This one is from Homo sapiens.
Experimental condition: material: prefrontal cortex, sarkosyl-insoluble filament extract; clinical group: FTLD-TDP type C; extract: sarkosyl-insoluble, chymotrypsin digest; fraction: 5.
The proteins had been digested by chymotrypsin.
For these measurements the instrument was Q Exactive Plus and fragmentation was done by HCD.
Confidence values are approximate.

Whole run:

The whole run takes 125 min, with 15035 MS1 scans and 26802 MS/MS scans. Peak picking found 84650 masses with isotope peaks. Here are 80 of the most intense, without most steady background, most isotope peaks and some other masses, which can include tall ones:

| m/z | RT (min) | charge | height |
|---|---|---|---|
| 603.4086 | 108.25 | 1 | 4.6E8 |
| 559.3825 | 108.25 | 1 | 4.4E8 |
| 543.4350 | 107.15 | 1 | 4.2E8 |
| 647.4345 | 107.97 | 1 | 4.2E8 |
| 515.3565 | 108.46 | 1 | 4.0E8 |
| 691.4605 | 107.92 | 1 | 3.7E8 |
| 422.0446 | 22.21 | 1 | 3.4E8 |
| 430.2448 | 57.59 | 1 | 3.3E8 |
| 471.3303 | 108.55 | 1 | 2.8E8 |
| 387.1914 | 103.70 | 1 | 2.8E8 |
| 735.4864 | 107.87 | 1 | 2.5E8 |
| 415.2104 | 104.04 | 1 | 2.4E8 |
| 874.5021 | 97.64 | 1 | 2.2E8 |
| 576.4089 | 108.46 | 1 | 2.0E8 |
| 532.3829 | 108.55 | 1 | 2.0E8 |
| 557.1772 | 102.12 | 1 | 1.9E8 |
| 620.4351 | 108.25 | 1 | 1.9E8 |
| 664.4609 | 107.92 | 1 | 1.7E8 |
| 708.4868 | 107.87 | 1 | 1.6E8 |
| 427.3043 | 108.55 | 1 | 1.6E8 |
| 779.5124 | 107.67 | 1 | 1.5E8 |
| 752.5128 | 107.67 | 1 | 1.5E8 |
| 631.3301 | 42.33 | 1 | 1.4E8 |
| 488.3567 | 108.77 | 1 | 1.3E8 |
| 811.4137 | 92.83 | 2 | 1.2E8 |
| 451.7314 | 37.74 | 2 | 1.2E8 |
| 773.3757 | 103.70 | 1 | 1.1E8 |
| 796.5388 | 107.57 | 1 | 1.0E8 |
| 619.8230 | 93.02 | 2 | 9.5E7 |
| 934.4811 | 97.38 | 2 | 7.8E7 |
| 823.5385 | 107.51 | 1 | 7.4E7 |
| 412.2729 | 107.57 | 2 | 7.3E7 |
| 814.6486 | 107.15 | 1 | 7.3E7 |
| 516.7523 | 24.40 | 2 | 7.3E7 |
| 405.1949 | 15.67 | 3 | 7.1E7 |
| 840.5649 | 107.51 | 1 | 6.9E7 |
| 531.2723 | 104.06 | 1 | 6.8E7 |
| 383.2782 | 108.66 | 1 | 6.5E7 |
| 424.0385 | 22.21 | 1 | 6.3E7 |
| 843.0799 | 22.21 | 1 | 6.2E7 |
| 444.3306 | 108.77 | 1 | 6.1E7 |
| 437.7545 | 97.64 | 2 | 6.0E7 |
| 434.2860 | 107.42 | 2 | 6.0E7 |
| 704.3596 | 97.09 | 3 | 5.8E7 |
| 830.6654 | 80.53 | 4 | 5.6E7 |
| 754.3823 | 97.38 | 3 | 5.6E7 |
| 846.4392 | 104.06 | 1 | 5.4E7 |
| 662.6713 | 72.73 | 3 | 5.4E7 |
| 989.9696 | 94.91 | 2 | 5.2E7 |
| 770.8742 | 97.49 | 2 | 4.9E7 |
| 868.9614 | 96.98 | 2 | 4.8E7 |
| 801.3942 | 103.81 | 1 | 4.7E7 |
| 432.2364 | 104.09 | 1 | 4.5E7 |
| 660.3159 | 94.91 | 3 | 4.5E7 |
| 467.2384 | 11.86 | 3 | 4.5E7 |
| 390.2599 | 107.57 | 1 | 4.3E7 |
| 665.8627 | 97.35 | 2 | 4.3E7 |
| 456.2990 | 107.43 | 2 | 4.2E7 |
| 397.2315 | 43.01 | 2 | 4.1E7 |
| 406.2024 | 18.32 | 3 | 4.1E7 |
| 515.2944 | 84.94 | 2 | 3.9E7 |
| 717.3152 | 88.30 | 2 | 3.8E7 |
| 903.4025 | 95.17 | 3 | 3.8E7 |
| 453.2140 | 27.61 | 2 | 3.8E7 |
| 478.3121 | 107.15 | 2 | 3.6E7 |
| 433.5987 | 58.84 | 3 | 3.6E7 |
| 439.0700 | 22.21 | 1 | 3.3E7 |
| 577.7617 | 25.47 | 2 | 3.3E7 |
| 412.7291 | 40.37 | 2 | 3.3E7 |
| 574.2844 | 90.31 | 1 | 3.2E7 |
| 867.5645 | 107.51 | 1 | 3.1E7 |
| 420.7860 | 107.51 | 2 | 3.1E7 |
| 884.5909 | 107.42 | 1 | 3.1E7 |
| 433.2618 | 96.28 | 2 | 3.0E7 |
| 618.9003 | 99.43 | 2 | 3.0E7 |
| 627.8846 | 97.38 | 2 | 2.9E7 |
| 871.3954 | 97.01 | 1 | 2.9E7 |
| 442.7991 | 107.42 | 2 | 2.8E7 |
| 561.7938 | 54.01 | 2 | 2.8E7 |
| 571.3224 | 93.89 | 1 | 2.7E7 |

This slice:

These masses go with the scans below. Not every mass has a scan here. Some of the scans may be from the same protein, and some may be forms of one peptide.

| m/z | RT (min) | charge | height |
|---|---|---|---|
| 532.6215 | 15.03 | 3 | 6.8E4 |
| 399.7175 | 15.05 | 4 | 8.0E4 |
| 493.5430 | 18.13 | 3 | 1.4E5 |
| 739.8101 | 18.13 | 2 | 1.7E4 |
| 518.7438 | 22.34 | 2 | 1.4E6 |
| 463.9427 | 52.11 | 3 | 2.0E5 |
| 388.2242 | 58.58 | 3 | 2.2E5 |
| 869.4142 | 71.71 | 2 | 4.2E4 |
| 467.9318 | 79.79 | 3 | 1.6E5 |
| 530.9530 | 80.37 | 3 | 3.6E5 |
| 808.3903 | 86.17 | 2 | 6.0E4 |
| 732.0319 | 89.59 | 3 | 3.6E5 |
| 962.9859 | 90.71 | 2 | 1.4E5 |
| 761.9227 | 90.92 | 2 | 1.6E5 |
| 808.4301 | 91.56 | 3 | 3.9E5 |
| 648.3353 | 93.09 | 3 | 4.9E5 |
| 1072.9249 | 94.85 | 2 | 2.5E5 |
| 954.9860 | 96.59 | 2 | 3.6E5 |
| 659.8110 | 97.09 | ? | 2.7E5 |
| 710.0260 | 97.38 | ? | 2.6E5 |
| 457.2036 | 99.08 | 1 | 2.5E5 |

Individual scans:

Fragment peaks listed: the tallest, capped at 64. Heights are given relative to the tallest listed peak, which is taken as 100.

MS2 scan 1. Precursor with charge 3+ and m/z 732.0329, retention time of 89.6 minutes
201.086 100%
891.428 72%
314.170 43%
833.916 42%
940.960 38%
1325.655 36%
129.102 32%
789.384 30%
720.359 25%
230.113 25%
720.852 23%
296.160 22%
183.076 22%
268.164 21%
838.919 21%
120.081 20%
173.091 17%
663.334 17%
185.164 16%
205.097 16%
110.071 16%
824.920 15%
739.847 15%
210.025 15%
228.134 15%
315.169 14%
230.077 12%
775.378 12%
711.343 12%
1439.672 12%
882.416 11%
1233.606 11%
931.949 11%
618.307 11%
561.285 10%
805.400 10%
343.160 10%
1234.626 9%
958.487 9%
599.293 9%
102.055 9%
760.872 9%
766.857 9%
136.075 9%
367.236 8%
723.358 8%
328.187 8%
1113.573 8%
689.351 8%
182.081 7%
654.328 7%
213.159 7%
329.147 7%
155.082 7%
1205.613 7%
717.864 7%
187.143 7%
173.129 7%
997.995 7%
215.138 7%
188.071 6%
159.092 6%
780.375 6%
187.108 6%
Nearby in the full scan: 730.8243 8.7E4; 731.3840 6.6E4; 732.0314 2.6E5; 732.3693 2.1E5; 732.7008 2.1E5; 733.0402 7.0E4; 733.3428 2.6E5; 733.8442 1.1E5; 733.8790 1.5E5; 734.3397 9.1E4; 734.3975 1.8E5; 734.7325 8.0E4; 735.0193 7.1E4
Peptide matches: {"EAIVDGGINPDSLRGTHTGVW": "99%"}
From: Fatty acid synthase (FASN, P49327)
Ion assignments:
201.086 100% (b2)
891.428 72% (y17++)
314.170 43% (b3)
833.916 42% (y16++)
940.960 38% (y18++)
1325.655 36% (y12)
129.102 32% (?)
789.384 30% (?)
720.359 25% (y13++)
230.113 25% (?)
720.852 23% (?)
296.160 22% (b3-H2O)
183.076 22% (b2-H2O)
268.164 21% (?)
838.919 21% (?)
120.081 20% (?)
173.091 17% (a2)
663.334 17% (y12++)
185.164 16% (int(IV-CO))
205.097 16% (y1)
110.071 16% (imm. H)
824.920 15% (y16-H2O++)
739.847 15% (?)
210.025 15% (?)
228.134 15% (int(IN))
315.169 14% (?)
230.077 12% (int(DGG))
775.378 12% (?)
711.343 12% (y13-H2O++)
1439.672 12% (?)
882.416 11% (y17-H2O++)
1233.606 11% (?)
931.949 11% (y18-H2O++)
618.307 11% (?)
561.285 10% (?)
805.400 10% (y15++)
343.160 10% (int(DGGI))
1234.626 9% (?)
958.487 9% (?)
599.293 9% (y5)
102.055 9% (a1)
760.872 9% (?)
766.857 9% (?)
136.075 9% (?)
367.236 8% (?)
723.358 8% (?)
328.187 8% (int(IVD))
1113.573 8% (y10)
689.351 8% (?)
182.081 7% (?)
654.328 7% (y12-H2O++)
213.159 7% (int(IV))
329.147 7% (?)
155.082 7% (?)
1205.613 7% (?)
717.864 7% (?)
187.143 7% (?)
173.129 7% (?)
997.995 7% (?)
215.138 7% (?)
188.071 6% (?)
159.092 6% (imm. W)
780.375 6% (?)
187.108 6% (?)

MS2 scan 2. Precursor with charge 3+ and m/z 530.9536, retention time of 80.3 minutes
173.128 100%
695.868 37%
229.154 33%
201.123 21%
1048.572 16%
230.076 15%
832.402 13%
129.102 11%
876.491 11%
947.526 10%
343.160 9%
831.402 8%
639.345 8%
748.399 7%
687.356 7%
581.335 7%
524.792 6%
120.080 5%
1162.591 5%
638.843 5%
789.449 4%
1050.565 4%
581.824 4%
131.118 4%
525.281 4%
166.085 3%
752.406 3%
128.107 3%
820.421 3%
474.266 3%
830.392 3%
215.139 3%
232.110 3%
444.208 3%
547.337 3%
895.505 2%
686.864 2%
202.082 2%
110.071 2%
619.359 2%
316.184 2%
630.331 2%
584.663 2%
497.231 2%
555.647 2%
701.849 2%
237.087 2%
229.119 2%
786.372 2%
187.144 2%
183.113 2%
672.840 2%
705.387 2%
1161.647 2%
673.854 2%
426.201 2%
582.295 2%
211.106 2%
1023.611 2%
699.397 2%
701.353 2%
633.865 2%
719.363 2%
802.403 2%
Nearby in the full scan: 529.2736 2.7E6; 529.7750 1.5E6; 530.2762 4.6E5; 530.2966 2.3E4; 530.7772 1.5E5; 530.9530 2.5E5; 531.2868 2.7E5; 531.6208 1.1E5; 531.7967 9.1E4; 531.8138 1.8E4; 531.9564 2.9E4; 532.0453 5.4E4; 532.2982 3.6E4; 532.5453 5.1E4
Peptide matches: {"SLNDITAKERFSPL": "99%"}
From: ATP synthase peripheral stalk subunit OSCP, mitochondrial (ATP5PO, P48047)
Ion assignments:
173.128 100% (a2)
695.868 37% (y12++)
229.154 33% (y2)
201.123 21% (b2)
1048.572 16% (y9)
230.076 15% (int(ND))
832.402 13% (?)
129.102 11% (?)
876.491 11% (y7)
947.526 10% (y8)
343.160 9% (int(LND))
831.402 8% (?)
639.345 8% (?)
748.399 7% (y6)
687.356 7% (y12-NH3++)
581.335 7% (y10++)
524.792 6% (y9++)
120.080 5% (imm. F)
1162.591 5% (?)
638.843 5% (y11++)
789.449 4% (?)
1050.565 4% (?)
581.824 4% (?)
131.118 4% (?)
525.281 4% (p-NH3+++)
166.085 3% (?)
752.406 3% (y13++)
128.107 3% (?)
820.421 3% (?)
474.266 3% (y8++)
830.392 3% (?)
215.139 3% (int(IT))
232.110 3% (?)
444.208 3% (int(NDIT))
547.337 3% (?)
895.505 2% (?)
686.864 2% (y12-H2O++)
202.082 2% (int(ND-CO))
110.071 2% (?)
619.359 2% (y5)
316.184 2% (y3)
630.331 2% (y11-NH3++)
584.663 2% (?)
497.231 2% (?)
555.647 2% (?)
701.849 2% (?)
237.087 2% (?)
229.119 2% (int(DI))
786.372 2% (?)
187.144 2% (int(IT-CO))
183.113 2% (b2-H2O)
672.840 2% (b12-H2O++)
705.387 2% (?)
1161.647 2% (y10)
673.854 2% (?)
426.201 2% (?)
582.295 2% (?)
211.106 2% (?)
1023.611 2% (?)
699.397 2% (?)
701.353 2% (?)
633.865 2% (?)
719.363 2% (?)
802.403 2% (?)

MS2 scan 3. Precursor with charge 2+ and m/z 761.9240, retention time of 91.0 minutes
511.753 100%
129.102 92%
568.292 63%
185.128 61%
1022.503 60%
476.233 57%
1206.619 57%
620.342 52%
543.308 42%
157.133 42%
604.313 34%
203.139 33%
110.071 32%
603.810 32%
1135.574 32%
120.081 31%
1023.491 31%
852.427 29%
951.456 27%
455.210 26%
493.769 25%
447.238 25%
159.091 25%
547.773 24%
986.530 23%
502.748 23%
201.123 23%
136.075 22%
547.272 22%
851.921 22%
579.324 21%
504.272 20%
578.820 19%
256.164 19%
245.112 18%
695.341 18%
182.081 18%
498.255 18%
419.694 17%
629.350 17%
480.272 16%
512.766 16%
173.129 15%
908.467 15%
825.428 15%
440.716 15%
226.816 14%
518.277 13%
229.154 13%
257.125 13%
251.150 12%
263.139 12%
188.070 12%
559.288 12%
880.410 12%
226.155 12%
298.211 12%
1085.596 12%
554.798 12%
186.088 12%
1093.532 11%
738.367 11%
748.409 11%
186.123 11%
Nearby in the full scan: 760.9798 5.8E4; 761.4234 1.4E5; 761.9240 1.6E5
Peptide matches: {"IHSGSGGVGQAAIAIAL picked at isotope +1": "99%"}
From: Fatty acid synthase (FASN, P49327)
Ion assignments:
511.753 100% (b12++)
129.102 92% (?)
568.292 63% (b13++)
185.128 61% (y2-H2O)
1022.503 60% (b12)
476.233 57% (b11++)
1206.619 57% (b14)
620.342 52% (?)
543.308 42% (?)
157.133 42% (?)
604.313 34% (b14++ iso1)
203.139 33% (y2)
110.071 32% (imm. H)
603.810 32% (b14++)
1135.574 32% (b13)
120.081 31% (?)
1023.491 31% (?)
852.427 29% (a10)
951.456 27% (b11)
455.210 26% (?)
493.769 25% (?)
447.238 25% (?)
159.091 25% (?)
547.773 24% (?)
986.530 23% (?)
502.748 23% (b12-H2O++)
201.123 23% (?)
136.075 22% (?)
547.272 22% (?)
851.921 22% (?)
579.324 21% (?)
504.272 20% (?)
578.820 19% (?)
256.164 19% (int(AAI))
245.112 18% (?)
695.341 18% (b8)
182.081 18% (?)
498.255 18% (?)
419.694 17% (?)
629.350 17% (?)
480.272 16% (?)
512.766 16% (?)
173.129 15% (?)
908.467 15% (?)
825.428 15% (?)
440.716 15% (b10++)
226.816 14% (?)
518.277 13% (?)
229.154 13% (?)
257.125 13% (int(GQA))
251.150 12% (b2)
263.139 12% (?)
188.070 12% (?)
559.288 12% (b13-H2O++)
880.410 12% (b10)
226.155 12% (?)
298.211 12% (y3-H2O)
1085.596 12% (?)
554.798 12% (?)
186.088 12% (?)
1093.532 11% (?)
738.367 11% (?)
748.409 11% (?)
186.123 11% (?)

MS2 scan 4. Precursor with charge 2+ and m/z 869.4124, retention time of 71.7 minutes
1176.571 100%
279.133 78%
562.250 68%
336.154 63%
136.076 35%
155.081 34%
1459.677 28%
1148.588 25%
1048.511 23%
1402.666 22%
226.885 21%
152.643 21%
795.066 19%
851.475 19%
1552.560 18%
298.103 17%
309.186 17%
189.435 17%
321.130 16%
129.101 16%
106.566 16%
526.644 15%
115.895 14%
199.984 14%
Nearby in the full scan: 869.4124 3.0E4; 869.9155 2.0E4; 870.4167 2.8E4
Peptide matches: {"YIDC[Carbamidomethyl]IRQVQPEGPY": "90%"}
From: Fatty acid synthase (FASN, P49327)
Ion assignments:
1176.571 100% (b9)
279.133 78% (y2)
562.250 68% (y5)
336.154 63% (y3)
136.076 35% (imm. Y)
155.081 34% (int(GP))
1459.677 28% (b12)
1148.588 25% (?)
1048.511 23% (b8)
1402.666 22% (b11)
226.885 21% (?)
152.643 21% (?)
795.066 19% (?)
851.475 19% (?)
1552.560 18% (?)
298.103 17% (?)
309.186 17% (?)
189.435 17% (?)
321.130 16% (?)
129.101 16% (?)
106.566 16% (?)
526.644 15% (?)
115.895 14% (?)
199.984 14% (?)

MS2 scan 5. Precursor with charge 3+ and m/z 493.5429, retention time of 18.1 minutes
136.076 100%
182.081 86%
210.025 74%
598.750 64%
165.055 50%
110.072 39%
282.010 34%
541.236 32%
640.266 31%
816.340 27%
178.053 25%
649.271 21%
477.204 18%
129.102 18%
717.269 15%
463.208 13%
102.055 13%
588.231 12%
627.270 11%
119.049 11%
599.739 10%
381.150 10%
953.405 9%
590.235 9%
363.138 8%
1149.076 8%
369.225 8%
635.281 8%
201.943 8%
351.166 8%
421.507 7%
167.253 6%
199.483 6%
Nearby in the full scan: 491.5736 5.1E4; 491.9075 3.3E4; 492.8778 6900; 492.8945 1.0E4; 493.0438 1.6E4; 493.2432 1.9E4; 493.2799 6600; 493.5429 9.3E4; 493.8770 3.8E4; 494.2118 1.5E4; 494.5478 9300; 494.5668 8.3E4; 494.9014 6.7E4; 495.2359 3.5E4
Peptide matches: {"DSRNDEVHQDTY": "99%"}
From: TBC1 domain family member 22A (TBC1D22A, Q8WUA7)
Ion assignments:
136.076 100% (imm. Y)
182.081 86% (y1)
210.025 74% (?)
598.750 64% (b10++)
165.055 50% (?)
110.072 39% (imm. H)
282.010 34% (?)
541.236 32% (b9++)
640.266 31% (b11-H2O++)
816.340 27% (b7)
178.053 25% (?)
649.271 21% (b11++)
477.204 18% (b8++)
129.102 18% (?)
717.269 15% (b6)
463.208 13% (?)
102.055 13% (imm. E)
588.231 12% (b5)
627.270 11% (?)
119.049 11% (?)
599.739 10% (?)
381.150 10% (int(HQD))
953.405 9% (b8)
590.235 9% (b10-NH3++)
363.138 8% (?)
1149.076 8% (?)
369.225 8% (?)
635.281 8% (?)
201.943 8% (?)
351.166 8% (?)
421.507 7% (?)
167.253 6% (?)
199.483 6% (?)

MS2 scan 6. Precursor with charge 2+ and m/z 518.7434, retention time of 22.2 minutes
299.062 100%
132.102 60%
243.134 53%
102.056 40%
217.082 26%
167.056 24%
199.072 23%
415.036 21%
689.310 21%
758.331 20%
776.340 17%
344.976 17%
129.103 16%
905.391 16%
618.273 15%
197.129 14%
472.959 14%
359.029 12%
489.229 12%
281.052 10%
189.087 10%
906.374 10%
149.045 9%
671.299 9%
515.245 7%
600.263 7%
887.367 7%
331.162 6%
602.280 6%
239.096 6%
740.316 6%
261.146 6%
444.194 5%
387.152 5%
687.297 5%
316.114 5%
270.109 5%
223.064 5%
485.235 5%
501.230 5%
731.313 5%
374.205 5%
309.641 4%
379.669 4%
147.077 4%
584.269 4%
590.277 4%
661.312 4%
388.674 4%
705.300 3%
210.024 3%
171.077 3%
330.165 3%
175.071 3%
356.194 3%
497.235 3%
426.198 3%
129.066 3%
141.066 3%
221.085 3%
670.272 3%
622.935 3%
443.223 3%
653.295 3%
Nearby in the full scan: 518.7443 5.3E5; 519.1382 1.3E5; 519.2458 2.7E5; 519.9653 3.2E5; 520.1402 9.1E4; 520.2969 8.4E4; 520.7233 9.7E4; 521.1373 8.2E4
Peptide matches: {"SSKADEASEL": "99%"}
From: Fatty acid synthase (FASN, P49327)
Ion assignments:
299.062 100% (?)
132.102 60% (y1)
243.134 53% (y2-H2O)
102.056 40% (imm. E)
217.082 26% (?)
167.056 24% (?)
199.072 23% (?)
415.036 21% (?)
689.310 21% (b7)
758.331 20% (b8-H2O)
776.340 17% (b8)
344.976 17% (?)
129.103 16% (?)
905.391 16% (b9)
618.273 15% (b6)
197.129 14% (?)
472.959 14% (?)
359.029 12% (?)
489.229 12% (b5)
281.052 10% (?)
189.087 10% (?)
906.374 10% (?)
149.045 9% (?)
671.299 9% (b7-H2O)
515.245 7% (?)
600.263 7% (b6-H2O)
887.367 7% (b9-H2O)
331.162 6% (?)
602.280 6% (?)
239.096 6% (?)
740.316 6% (?)
261.146 6% (y2)
444.194 5% (b9-H2O++)
387.152 5% (int(ADEA))
687.297 5% (?)
316.114 5% (int(ADE))
270.109 5% (?)
223.064 5% (?)
485.235 5% (?)
501.230 5% (?)
731.313 5% (?)
374.205 5% (b4)
309.641 4% (b6++)
379.669 4% (b8-H2O++)
147.077 4% (a2)
584.269 4% (?)
590.277 4% (a6)
661.312 4% (a7)
388.674 4% (b8++)
705.300 3% (?)
210.024 3% (?)
171.077 3% (?)
330.165 3% (y3-H2O)
175.071 3% (b2)
356.194 3% (b4-H2O)
497.235 3% (?)
426.198 3% (?)
129.066 3% (?)
141.066 3% (?)
221.085 3% (?)
670.272 3% (?)
622.935 3% (?)
443.223 3% (?)
653.295 3% (?)

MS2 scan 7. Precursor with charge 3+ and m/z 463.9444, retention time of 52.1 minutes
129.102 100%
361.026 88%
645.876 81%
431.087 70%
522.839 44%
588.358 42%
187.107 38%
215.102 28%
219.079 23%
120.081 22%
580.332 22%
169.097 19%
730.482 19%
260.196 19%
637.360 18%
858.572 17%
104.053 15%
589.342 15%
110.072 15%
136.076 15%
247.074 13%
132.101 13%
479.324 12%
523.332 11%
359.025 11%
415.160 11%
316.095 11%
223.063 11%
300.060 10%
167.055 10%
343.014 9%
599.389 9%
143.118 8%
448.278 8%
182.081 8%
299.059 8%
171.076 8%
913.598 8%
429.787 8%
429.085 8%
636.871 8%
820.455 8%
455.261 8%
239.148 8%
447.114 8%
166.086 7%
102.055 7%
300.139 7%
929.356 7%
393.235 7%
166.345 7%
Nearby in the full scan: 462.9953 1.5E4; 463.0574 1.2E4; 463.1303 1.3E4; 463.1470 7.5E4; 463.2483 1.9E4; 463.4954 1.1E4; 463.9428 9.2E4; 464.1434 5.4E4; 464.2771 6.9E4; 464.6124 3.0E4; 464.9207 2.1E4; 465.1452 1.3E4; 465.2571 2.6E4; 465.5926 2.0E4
Peptide matches: {"VDMSVKTKIQKL": "99%"}
From: ATP synthase peripheral stalk subunit OSCP, mitochondrial (ATP5PO, P48047)
Ion assignments:
129.102 100% (?)
361.026 88% (?)
645.876 81% (y11++)
431.087 70% (?)
522.839 44% (y9++)
588.358 42% (y10++)
187.107 38% (a2)
215.102 28% (b2)
219.079 23% (?)
120.081 22% (?)
580.332 22% (?)
169.097 19% (?)
730.482 19% (y6)
260.196 19% (y2)
637.360 18% (y11-NH3++)
858.572 17% (y7)
104.053 15% (imm. M)
589.342 15% (?)
110.072 15% (?)
136.076 15% (?)
247.074 13% (?)
132.101 13% (y1)
479.324 12% (y8++)
523.332 11% (?)
359.025 11% (?)
415.160 11% (b4-H2O)
316.095 11% (?)
223.063 11% (?)
300.060 10% (?)
167.055 10% (?)
343.014 9% (?)
599.389 9% (?)
143.118 8% (?)
448.278 8% (?)
182.081 8% (?)
299.059 8% (?)
171.076 8% (?)
913.598 8% (?)
429.787 8% (y7++)
429.085 8% (?)
636.871 8% (y11-H2O++)
820.455 8% (?)
455.261 8% (?)
239.148 8% (?)
447.114 8% (?)
166.086 7% (?)
102.055 7% (?)
300.139 7% (?)
929.356 7% (?)
393.235 7% (?)
166.345 7% (?)

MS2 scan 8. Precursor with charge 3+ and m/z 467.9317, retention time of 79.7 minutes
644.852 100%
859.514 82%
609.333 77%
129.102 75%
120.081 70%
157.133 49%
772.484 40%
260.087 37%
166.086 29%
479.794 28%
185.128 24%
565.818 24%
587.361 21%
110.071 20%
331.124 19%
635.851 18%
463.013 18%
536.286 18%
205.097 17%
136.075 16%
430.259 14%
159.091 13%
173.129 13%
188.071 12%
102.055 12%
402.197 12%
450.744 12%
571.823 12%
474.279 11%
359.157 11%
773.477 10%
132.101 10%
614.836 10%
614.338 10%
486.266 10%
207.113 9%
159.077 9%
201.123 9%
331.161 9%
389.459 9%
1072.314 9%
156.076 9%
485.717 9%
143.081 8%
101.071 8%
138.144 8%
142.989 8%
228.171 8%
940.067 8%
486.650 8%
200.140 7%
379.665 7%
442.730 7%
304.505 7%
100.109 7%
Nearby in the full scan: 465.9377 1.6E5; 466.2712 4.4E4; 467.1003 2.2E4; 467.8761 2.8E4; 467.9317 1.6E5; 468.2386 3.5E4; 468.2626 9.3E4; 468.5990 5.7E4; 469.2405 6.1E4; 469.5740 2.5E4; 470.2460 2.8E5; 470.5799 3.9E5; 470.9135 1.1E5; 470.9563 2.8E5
Peptide matches: {"IASGDVSGKLRIW": "99%"}
From: WD repeat-containing protein 1 (WDR1, O75083)
Ion assignments:
644.852 100% (y12++)
859.514 82% (y7)
609.333 77% (y11++)
129.102 75% (?)
120.081 70% (?)
157.133 49% (a2)
772.484 40% (y6)
260.087 37% (int(SGD))
166.086 29% (?)
479.794 28% (y8++)
185.128 24% (b2)
565.818 24% (y10++)
587.361 21% (y4)
110.071 20% (?)
331.124 19% (int(ASGD))
635.851 18% (y12-H2O++)
463.013 18% (?)
536.286 18% (?)
205.097 17% (y1)
136.075 16% (?)
430.259 14% (y7++)
159.091 13% (imm. W)
173.129 13% (?)
188.071 12% (?)
102.055 12% (?)
402.197 12% (?)
450.744 12% (?)
571.823 12% (?)
474.279 11% (y3)
359.157 11% (int(SGDV))
773.477 10% (?)
132.101 10% (?)
614.836 10% (?)
614.338 10% (?)
486.266 10% (?)
207.113 9% (?)
159.077 9% (int(AS))
201.123 9% (?)
331.161 9% (?)
389.459 9% (?)
1072.314 9% (?)
156.076 9% (?)
485.717 9% (?)
143.081 8% (?)
101.071 8% (?)
138.144 8% (?)
142.989 8% (?)
228.171 8% (?)
940.067 8% (?)
486.650 8% (?)
200.140 7% (?)
379.665 7% (?)
442.730 7% (?)
304.505 7% (?)
100.109 7% (?)

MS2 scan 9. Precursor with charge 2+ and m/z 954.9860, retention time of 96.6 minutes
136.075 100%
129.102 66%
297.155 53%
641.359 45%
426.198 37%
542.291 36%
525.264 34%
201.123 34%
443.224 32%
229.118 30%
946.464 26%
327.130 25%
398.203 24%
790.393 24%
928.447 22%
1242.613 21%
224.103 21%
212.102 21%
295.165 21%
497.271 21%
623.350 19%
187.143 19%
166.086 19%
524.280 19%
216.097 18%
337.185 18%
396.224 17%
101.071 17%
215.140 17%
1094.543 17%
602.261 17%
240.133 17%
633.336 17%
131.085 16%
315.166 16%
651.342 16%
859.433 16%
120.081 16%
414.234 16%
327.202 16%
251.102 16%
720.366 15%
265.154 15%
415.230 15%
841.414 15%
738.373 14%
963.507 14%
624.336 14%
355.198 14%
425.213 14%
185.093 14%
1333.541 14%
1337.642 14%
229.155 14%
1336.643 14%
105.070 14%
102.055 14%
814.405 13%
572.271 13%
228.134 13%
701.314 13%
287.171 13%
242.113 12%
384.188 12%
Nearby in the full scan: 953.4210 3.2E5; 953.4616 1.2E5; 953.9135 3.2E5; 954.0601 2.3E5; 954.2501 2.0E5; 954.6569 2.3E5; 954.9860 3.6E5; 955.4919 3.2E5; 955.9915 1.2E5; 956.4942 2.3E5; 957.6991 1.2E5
Peptide matches: {"QSAGVVVSMSPAQLGTTIY": "90%"}
From: Succinate--CoA ligase [ADP/GDP-forming] subunit alpha, mitochondrial (SUCLG1, P53597)
Ion assignments:
136.075 100% (imm. Y)
129.102 66% (?)
297.155 53% (int(PAQ))
641.359 45% (b7)
426.198 37% (b5-NH3)
542.291 36% (b6)
525.264 34% (b6-NH3)
201.123 34% (?)
443.224 32% (b5)
229.118 30% (?)
946.464 26% (b10)
327.130 25% (b4-NH3)
398.203 24% (?)
790.393 24% (?)
928.447 22% (b10-H2O)
1242.613 21% (b13)
224.103 21% (?)
212.102 21% (?)
295.165 21% (y2)
497.271 21% (?)
623.350 19% (b7-H2O)
187.143 19% (?)
166.086 19% (?)
524.280 19% (b6-H2O)
216.097 18% (b2)
337.185 18% (?)
396.224 17% (?)
101.071 17% (a1)
215.140 17% (?)
1094.543 17% (?)
602.261 17% (?)
240.133 17% (?)
633.336 17% (?)
131.085 16% (?)
315.166 16% (int(SAGV))
651.342 16% (?)
859.433 16% (b9)
120.081 16% (?)
414.234 16% (?)
327.202 16% (int(AGVV))
251.102 16% (?)
720.366 15% (?)
265.154 15% (?)
415.230 15% (a5)
841.414 15% (b9-H2O)
738.373 14% (?)
963.507 14% (y9)
624.336 14% (b7-NH3)
355.198 14% (?)
425.213 14% (b5-H2O)
185.093 14% (?)
1333.541 14% (?)
1337.642 14% (?)
229.155 14% (?)
1336.643 14% (?)
105.070 14% (?)
102.055 14% (?)
814.405 13% (?)
572.271 13% (?)
228.134 13% (int(AGV))
701.314 13% (?)
287.171 13% (?)
242.113 12% (?)
384.188 12% (int(SPAQ))

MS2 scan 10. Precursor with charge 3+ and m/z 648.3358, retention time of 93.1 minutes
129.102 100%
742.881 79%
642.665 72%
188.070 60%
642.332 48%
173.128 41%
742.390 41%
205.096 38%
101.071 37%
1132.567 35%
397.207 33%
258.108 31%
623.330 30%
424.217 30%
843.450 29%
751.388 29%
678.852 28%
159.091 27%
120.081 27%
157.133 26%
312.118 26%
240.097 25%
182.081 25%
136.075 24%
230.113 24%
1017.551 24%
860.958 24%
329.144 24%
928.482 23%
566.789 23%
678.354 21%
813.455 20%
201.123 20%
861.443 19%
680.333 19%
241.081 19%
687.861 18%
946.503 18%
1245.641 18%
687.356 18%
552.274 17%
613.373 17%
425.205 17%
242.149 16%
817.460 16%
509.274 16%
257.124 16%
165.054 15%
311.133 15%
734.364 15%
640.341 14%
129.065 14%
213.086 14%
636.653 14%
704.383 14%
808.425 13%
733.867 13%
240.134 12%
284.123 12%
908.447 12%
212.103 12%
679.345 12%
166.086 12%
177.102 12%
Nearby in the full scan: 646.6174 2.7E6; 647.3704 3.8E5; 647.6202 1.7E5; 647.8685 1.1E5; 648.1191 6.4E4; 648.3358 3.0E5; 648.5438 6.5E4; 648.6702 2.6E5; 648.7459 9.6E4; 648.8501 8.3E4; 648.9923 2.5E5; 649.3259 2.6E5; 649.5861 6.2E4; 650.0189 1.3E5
Peptide matches: {"QEAIQQLDAELRNTKW": "99%"}
From: Neurofilament heavy polypeptide (NEFH, P12036)
Ion assignments:
129.102 100% (?)
742.881 79% (y12-NH3++)
642.665 72% (p-NH3+++)
188.070 60% (?)
642.332 48% (p-H2O+++)
173.128 41% (?)
742.390 41% (y12-H2O++)
205.096 38% (y1)
101.071 37% (a1)
1132.567 35% (y9)
397.207 33% (?)
258.108 31% (b2)
623.330 30% (y10++)
424.217 30% (b4-H2O)
843.450 29% (y14++)
751.388 29% (y12++)
678.852 28% (y11-NH3++)
159.091 27% (imm. W)
120.081 27% (?)
157.133 26% (?)
312.118 26% (b3-NH3)
240.097 25% (b2-H2O)
182.081 25% (?)
136.075 24% (?)
230.113 24% (a2)
1017.551 24% (y8)
860.958 24% (b15-H2O++)
329.144 24% (b3)
928.482 23% (y7-H2O)
566.789 23% (y9++)
678.354 21% (y11-H2O++)
813.455 20% (?)
201.123 20% (?)
861.443 19% (b15-NH3++)
680.333 19% (b6-H2O)
241.081 19% (b2-NH3)
687.861 18% (y11++ iso1)
946.503 18% (y7)
1245.641 18% (y10)
687.356 18% (y11++)
552.274 17% (b5-H2O)
613.373 17% (?)
425.205 17% (b4-NH3)
242.149 16% (int(IQ))
817.460 16% (y6)
509.274 16% (y8++)
257.124 16% (int(QQ))
165.054 15% (?)
311.133 15% (b3-H2O)
734.364 15% (?)
640.341 14% (?)
129.065 14% (?)
213.086 14% (?)
636.653 14% (?)
704.383 14% (y5)
808.425 13% (?)
733.867 13% (?)
240.134 12% (?)
284.123 12% (?)
908.447 12% (b8-H2O)
212.103 12% (?)
679.345 12% (?)
166.086 12% (?)
177.102 12% (?)

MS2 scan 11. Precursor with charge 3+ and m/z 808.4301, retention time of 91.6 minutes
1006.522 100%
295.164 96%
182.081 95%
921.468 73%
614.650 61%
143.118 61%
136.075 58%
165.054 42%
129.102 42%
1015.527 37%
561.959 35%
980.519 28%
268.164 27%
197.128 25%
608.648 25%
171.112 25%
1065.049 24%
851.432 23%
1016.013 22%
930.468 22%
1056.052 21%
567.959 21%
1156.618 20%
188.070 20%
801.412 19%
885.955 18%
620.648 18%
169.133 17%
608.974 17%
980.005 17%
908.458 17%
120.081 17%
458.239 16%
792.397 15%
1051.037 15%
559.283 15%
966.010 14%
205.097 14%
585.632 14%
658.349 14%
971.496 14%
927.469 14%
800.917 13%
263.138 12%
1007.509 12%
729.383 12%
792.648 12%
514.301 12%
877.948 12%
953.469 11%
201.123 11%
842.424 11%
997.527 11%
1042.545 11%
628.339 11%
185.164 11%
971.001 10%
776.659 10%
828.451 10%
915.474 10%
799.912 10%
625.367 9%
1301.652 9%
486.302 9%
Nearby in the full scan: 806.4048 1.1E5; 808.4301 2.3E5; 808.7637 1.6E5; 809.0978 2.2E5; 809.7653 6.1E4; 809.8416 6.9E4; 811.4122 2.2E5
Peptide matches: {"GLPVFNTVKEAKEQTGATASVIY": "98%"}
From: Succinate--CoA ligase [ADP/GDP-forming] subunit alpha, mitochondrial (SUCLG1, P53597)
Ion assignments:
1006.522 100% (b20-H2O++)
295.164 96% (y2)
182.081 95% (y1)
921.468 73% (?)
614.650 61% (?)
143.118 61% (a2)
136.075 58% (imm. Y)
165.054 42% (?)
129.102 42% (?)
1015.527 37% (b20++)
561.959 35% (?)
980.519 28% (?)
268.164 27% (b3)
197.128 25% (int(PV))
608.648 25% (?)
171.112 25% (b2)
1065.049 24% (b21++)
851.432 23% (?)
1016.013 22% (?)
930.468 22% (?)
1056.052 21% (b21-H2O++)
567.959 21% (?)
1156.618 20% (b11)
188.070 20% (?)
801.412 19% (?)
885.955 18% (b17++)
620.648 18% (?)
169.133 17% (int(PV-CO))
608.974 17% (?)
980.005 17% (?)
908.458 17% (?)
120.081 17% (imm. F)
458.239 16% (int(PVFN))
792.397 15% (?)
1051.037 15% (?)
559.283 15% (int(PVFNT))
966.010 14% (?)
205.097 14% (?)
585.632 14% (?)
658.349 14% (int(PVFNTV))
971.496 14% (?)
927.469 14% (b18-H2O++)
800.917 13% (?)
263.138 12% (?)
1007.509 12% (?)
729.383 12% (b7)
792.648 12% (?)
514.301 12% (b5)
877.948 12% (?)
953.469 11% (?)
201.123 11% (int(TV))
842.424 11% (?)
997.527 11% (?)
1042.545 11% (?)
628.339 11% (b6)
185.164 11% (?)
971.001 10% (?)
776.659 10% (?)
828.451 10% (b8)
915.474 10% (?)
799.912 10% (?)
625.367 9% (?)
1301.652 9% (?)
486.302 9% (a5)

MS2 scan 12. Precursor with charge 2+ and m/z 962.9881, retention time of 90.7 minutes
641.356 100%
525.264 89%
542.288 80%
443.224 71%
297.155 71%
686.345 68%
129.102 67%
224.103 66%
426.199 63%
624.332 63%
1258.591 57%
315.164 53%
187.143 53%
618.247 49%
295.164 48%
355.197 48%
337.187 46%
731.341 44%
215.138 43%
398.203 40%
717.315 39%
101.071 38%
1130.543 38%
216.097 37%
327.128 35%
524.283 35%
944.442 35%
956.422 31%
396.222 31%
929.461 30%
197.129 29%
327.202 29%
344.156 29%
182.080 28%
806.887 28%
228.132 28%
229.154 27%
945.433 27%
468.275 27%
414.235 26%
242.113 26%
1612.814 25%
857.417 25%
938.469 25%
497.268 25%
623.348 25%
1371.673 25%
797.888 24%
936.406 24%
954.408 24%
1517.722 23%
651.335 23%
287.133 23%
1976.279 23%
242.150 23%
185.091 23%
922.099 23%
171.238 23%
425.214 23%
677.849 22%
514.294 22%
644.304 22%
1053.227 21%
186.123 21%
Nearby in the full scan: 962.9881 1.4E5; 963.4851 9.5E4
Against scan 9, the neutral mass is about 16.00 Da heavier. Recurring here: scan 9's b2, b5, b6, b7 and y2. Shifted by that mass: that scan's b13 to 1258.591.
Peptide matches: {"QSAGVVVSM[Oxidation]SPAQLGTTIY": "99%"}
From: Succinate--CoA ligase [ADP/GDP-forming] subunit alpha, mitochondrial (SUCLG1, P53597)
Ion assignments:
641.356 100% (b7)
525.264 89% (b6-NH3)
542.288 80% (b6)
443.224 71% (b5)
297.155 71% (int(PAQ))
686.345 68% (?)
129.102 67% (?)
224.103 66% (?)
426.199 63% (b5-NH3)
624.332 63% (b7-NH3)
1258.591 57% (b13)
315.164 53% (int(SAGV))
187.143 53% (int(TI-CO))
618.247 49% (?)
295.164 48% (y2)
355.197 48% (?)
337.187 46% (?)
731.341 44% (?)
215.138 43% (int(TI))
398.203 40% (?)
717.315 39% (?)
101.071 38% (a1)
1130.543 38% (b12)
216.097 37% (b2)
327.128 35% (b4-NH3)
524.283 35% (b6-H2O)
944.442 35% (b10-H2O)
956.422 31% (?)
396.222 31% (?)
929.461 30% (?)
197.129 29% (int(TI-H2O))
327.202 29% (int(AGVV))
344.156 29% (b4)
182.080 28% (y1)
806.887 28% (?)
228.132 28% (int(AGV))
229.154 27% (?)
945.433 27% (b10-NH3)
468.275 27% (?)
414.235 26% (?)
242.113 26% (?)
1612.814 25% (b17-H2O)
857.417 25% (b9-H2O)
938.469 25% (?)
497.268 25% (y4)
623.348 25% (b7-H2O)
1371.673 25% (b14)
797.888 24% (?)
936.406 24% (?)
954.408 24% (?)
1517.722 23% (?)
651.335 23% (?)
287.133 23% (b3)
1976.279 23% (?)
242.150 23% (int(QL))
185.091 23% (int(SP))
922.099 23% (?)
171.238 23% (?)
425.214 23% (b5-H2O)
677.849 22% (?)
514.294 22% (a6)
644.304 22% (?)
1053.227 21% (?)
186.123 21% (?)

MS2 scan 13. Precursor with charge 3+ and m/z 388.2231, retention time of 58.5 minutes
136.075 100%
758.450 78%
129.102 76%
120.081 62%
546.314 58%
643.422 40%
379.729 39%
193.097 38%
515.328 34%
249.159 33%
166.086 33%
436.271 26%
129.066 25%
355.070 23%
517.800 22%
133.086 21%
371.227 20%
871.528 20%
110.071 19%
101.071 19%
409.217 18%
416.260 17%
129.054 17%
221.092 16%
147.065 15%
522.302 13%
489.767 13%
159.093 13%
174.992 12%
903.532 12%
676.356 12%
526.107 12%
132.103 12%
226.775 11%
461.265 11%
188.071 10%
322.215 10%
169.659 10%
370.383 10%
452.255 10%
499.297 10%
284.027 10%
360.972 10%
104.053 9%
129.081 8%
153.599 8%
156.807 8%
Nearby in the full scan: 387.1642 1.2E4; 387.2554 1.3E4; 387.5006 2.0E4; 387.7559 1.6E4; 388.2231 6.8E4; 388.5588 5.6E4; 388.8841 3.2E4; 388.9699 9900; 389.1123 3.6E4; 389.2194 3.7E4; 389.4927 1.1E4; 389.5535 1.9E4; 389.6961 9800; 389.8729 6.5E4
Peptide matches: {"AGYIDKVRQL": "99%"}
From: Neurofilament heavy polypeptide (NEFH, P12036)
Ion assignments:
136.075 100% (imm. Y)
758.450 78% (y6)
129.102 76% (?)
120.081 62% (?)
546.314 58% (y9++)
643.422 40% (y5)
379.729 39% (y6++)
193.097 38% (int(GY-CO))
515.328 34% (y4)
249.159 33% (?)
166.086 33% (?)
436.271 26% (y7++)
129.066 25% (b2)
355.070 23% (?)
517.800 22% (y8++)
133.086 21% (?)
371.227 20% (?)
871.528 20% (y7)
110.071 19% (?)
101.071 19% (a2)
409.217 18% (?)
416.260 17% (y3)
129.054 17% (?)
221.092 16% (int(GY))
147.065 15% (?)
522.302 13% (?)
489.767 13% (?)
159.093 13% (?)
174.992 12% (?)
903.532 12% (?)
676.356 12% (?)
526.107 12% (?)
132.103 12% (y1)
226.775 11% (?)
461.265 11% (?)
188.071 10% (?)
322.215 10% (y5++)
169.659 10% (?)
370.383 10% (?)
452.255 10% (b8++)
499.297 10% (int(DKVR))
284.027 10% (?)
360.972 10% (?)
104.053 9% (?)
129.081 8% (?)
153.599 8% (?)
156.807 8% (?)

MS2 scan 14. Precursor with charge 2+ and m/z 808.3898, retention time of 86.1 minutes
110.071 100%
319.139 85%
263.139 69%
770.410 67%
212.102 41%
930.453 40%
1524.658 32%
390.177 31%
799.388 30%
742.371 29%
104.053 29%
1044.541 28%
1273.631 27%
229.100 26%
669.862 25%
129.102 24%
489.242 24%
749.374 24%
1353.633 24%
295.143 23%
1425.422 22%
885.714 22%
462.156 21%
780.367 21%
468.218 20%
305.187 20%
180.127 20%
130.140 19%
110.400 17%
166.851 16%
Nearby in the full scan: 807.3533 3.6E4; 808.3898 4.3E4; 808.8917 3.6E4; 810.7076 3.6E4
Peptide matches: {"MPNTQLC[Carbamidomethyl]PALVAHY picked at isotope +1": "98%"}
From: Rap guanine nucleotide exchange factor 4 (RAPGEF4, Q8WZA2)
Ion assignments:
110.071 100% (imm. H)
319.139 85% (y2)
263.139 69% (?)
770.410 67% (y7)
212.102 41% (int(PN))
930.453 40% (y8)
1524.658 32% (?)
390.177 31% (y3)
799.388 30% (p-NH3++)
742.371 29% (y13++)
104.053 29% (imm. M)
1044.541 28% (?)
1273.631 27% (?)
229.100 26% (b2)
669.862 25% (?)
129.102 24% (?)
489.242 24% (y4)
749.374 24% (?)
1353.633 24% (?)
295.143 23% (?)
1425.422 22% (?)
885.714 22% (?)
462.156 21% (?)
780.367 21% (?)
468.218 20% (?)
305.187 20% (?)
180.127 20% (?)
130.140 19% (?)
110.400 17% (?)
166.851 16% (?)

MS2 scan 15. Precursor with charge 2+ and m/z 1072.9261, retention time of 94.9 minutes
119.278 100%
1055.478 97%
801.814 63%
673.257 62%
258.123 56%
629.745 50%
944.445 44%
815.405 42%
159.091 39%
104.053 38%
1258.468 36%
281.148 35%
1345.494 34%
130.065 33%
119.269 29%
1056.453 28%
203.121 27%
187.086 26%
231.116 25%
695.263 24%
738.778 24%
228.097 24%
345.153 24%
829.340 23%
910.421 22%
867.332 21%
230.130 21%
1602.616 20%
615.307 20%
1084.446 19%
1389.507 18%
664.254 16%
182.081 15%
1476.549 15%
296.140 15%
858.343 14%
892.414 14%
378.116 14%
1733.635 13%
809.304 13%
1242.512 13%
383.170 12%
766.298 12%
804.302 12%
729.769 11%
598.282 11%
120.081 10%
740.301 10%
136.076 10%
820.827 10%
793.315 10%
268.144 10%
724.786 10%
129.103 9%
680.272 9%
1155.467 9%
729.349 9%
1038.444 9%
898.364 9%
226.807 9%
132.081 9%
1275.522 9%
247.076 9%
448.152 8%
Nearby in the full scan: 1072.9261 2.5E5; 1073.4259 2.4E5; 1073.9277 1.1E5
Peptide matches: {"AWSPDNEHFASGGMDMMVY": "99%"}
From: WD repeat-containing protein 1 (WDR1, O75083)
Ion assignments:
119.278 100% (?)
1055.478 97% (?)
801.814 63% (b15++)
673.257 62% (?)
258.123 56% (b2)
629.745 50% (?)
944.445 44% (?)
815.405 42% (?)
159.091 39% (imm. W)
104.053 38% (imm. M)
1258.468 36% (?)
281.148 35% (y2)
1345.494 34% (?)
130.065 33% (?)
119.269 29% (?)
1056.453 28% (a9)
203.121 27% (?)
187.086 26% (?)
231.116 25% (?)
695.263 24% (?)
738.778 24% (?)
228.097 24% (?)
345.153 24% (b3)
829.340 23% (?)
910.421 22% (?)
867.332 21% (b16++)
230.130 21% (a2)
1602.616 20% (b15)
615.307 20% (?)
1084.446 19% (b9)
1389.507 18% (?)
664.254 16% (y12-H2O++)
182.081 15% (y1)
1476.549 15% (?)
296.140 15% (?)
858.343 14% (b16-H2O++)
892.414 14% (?)
378.116 14% (int(MDM))
1733.635 13% (b16)
809.304 13% (?)
1242.512 13% (b11)
383.170 12% (?)
766.298 12% (?)
804.302 12% (?)
729.769 11% (?)
598.282 11% (?)
120.081 10% (imm. F)
740.301 10% (int(PDNEHF))
136.076 10% (imm. Y)
820.827 10% (?)
793.315 10% (?)
268.144 10% (?)
724.786 10% (?)
129.103 9% (?)
680.272 9% (?)
1155.467 9% (b10)
729.349 9% (?)
1038.444 9% (?)
898.364 9% (?)
226.807 9% (?)
132.081 9% (?)
1275.522 9% (?)
247.076 9% (?)
448.152 8% (?)

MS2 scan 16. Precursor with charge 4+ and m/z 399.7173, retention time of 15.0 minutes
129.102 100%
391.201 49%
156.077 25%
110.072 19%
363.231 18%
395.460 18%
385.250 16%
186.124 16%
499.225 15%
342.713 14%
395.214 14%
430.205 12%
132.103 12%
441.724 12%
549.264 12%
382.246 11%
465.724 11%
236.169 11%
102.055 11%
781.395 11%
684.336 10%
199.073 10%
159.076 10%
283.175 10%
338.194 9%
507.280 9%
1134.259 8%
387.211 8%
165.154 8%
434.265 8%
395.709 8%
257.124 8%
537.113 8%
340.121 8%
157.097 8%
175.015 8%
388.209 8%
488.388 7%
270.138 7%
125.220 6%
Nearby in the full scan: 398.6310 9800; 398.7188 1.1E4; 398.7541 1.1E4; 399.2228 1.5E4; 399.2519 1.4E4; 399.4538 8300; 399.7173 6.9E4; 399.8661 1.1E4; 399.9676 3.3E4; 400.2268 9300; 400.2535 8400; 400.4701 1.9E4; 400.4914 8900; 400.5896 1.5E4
Peptide matches: {"GTKLVGGTTPGKGGQTH": "99%"}
From: Succinate--CoA ligase [ADP/GDP-forming] subunit alpha, mitochondrial (SUCLG1, P53597)
Ion assignments:
129.102 100% (?)
391.201 49% (y8++)
156.077 25% (y1)
110.072 19% (imm. H)
363.231 18% (?)
395.460 18% (p-NH3++++)
385.250 16% (?)
186.124 16% (?)
499.225 15% (y5)
342.713 14% (?)
395.214 14% (p-H2O++++)
430.205 12% (?)
132.103 12% (?)
441.724 12% (y9++)
549.264 12% (y12++)
382.246 11% (b4-H2O)
465.724 11% (?)
236.169 11% (?)
102.055 11% (?)
781.395 11% (y8)
684.336 10% (y7)
199.073 10% (?)
159.076 10% (b2)
283.175 10% (int(PGK))
338.194 9% (?)
507.280 9% (?)
1134.259 8% (?)
387.211 8% (?)
165.154 8% (?)
434.265 8% (?)
395.709 8% (p-NH3++++ iso1)
257.124 8% (y2)
537.113 8% (?)
340.121 8% (?)
157.097 8% (?)
175.015 8% (?)
388.209 8% (?)
488.388 7% (?)
270.138 7% (?)
125.220 6% (?)

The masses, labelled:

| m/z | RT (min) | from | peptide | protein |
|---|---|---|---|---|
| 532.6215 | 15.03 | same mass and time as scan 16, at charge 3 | GTKLVGGTTPGKGGQTH | SUCLG1 |
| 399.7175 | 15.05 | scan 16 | GTKLVGGTTPGKGGQTH | SUCLG1 |
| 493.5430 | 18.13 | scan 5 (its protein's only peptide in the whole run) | DSRNDEVHQDTY | TBC1D22A (rests on one peptide) |
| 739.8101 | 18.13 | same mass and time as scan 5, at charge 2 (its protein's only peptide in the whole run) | DSRNDEVHQDTY | TBC1D22A (rests on one peptide) |
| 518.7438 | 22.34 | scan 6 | SSKADEASEL | FASN |
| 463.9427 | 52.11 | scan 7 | VDMSVKTKIQKL | ATP5PO |
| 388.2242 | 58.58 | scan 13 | AGYIDKVRQL | NEFH |
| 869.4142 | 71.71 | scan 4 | YIDC[Carbamidomethyl]IRQVQPEGPY | FASN |
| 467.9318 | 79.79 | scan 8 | IASGDVSGKLRIW | WDR1 |
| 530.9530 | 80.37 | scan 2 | SLNDITAKERFSPL | ATP5PO |
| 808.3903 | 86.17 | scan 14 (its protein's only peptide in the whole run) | MPNTQLC[Carbamidomethyl]PALVAHY picked at isotope +1 | RAPGEF4 (rests on one peptide) |
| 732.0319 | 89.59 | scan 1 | EAIVDGGINPDSLRGTHTGVW | FASN |
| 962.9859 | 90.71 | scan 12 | QSAGVVVSM[Oxidation]SPAQLGTTIY | SUCLG1 |
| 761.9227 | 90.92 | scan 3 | IHSGSGGVGQAAIAIAL picked at isotope +1 | FASN |
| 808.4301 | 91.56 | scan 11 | GLPVFNTVKEAKEQTGATASVIY | SUCLG1 |
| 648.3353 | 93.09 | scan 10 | QEAIQQLDAELRNTKW | NEFH |
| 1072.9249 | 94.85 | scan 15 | AWSPDNEHFASGGMDMMVY | WDR1 |
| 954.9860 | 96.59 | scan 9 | QSAGVVVSMSPAQLGTTIY | SUCLG1 |
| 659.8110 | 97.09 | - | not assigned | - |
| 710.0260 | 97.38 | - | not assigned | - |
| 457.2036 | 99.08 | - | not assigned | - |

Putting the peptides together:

- Scans 1, 3, 4 and 6: 4 peptides of Fatty acid synthase (FASN, P49327). These scans cover residues 88-108, 1673-1689, 2191-2200 and 2289-2302 of its 2511 residues.
- Scans 2 and 7: 2 peptides of ATP synthase peripheral stalk subunit OSCP, mitochondrial (ATP5PO, P48047). These scans cover residues 91-104 and 194-205 of its 213 residues.
- Scans 8 and 15: 2 peptides of WD repeat-containing protein 1 (WDR1, O75083). These scans cover residues 73-85 and 539-557 of its 606 residues.
- Scans 9, 11, 12 and 16: 3 peptides of Succinate--CoA ligase [ADP/GDP-forming] subunit alpha, mitochondrial (SUCLG1, P53597). These scans cover residues 79-95, 97-119 and 319-337 of its 346 residues.
- Scans 10 and 13: 2 peptides of Neurofilament heavy polypeptide (NEFH, P12036). These scans cover residues 109-118 and 361-376 of its 1020 residues.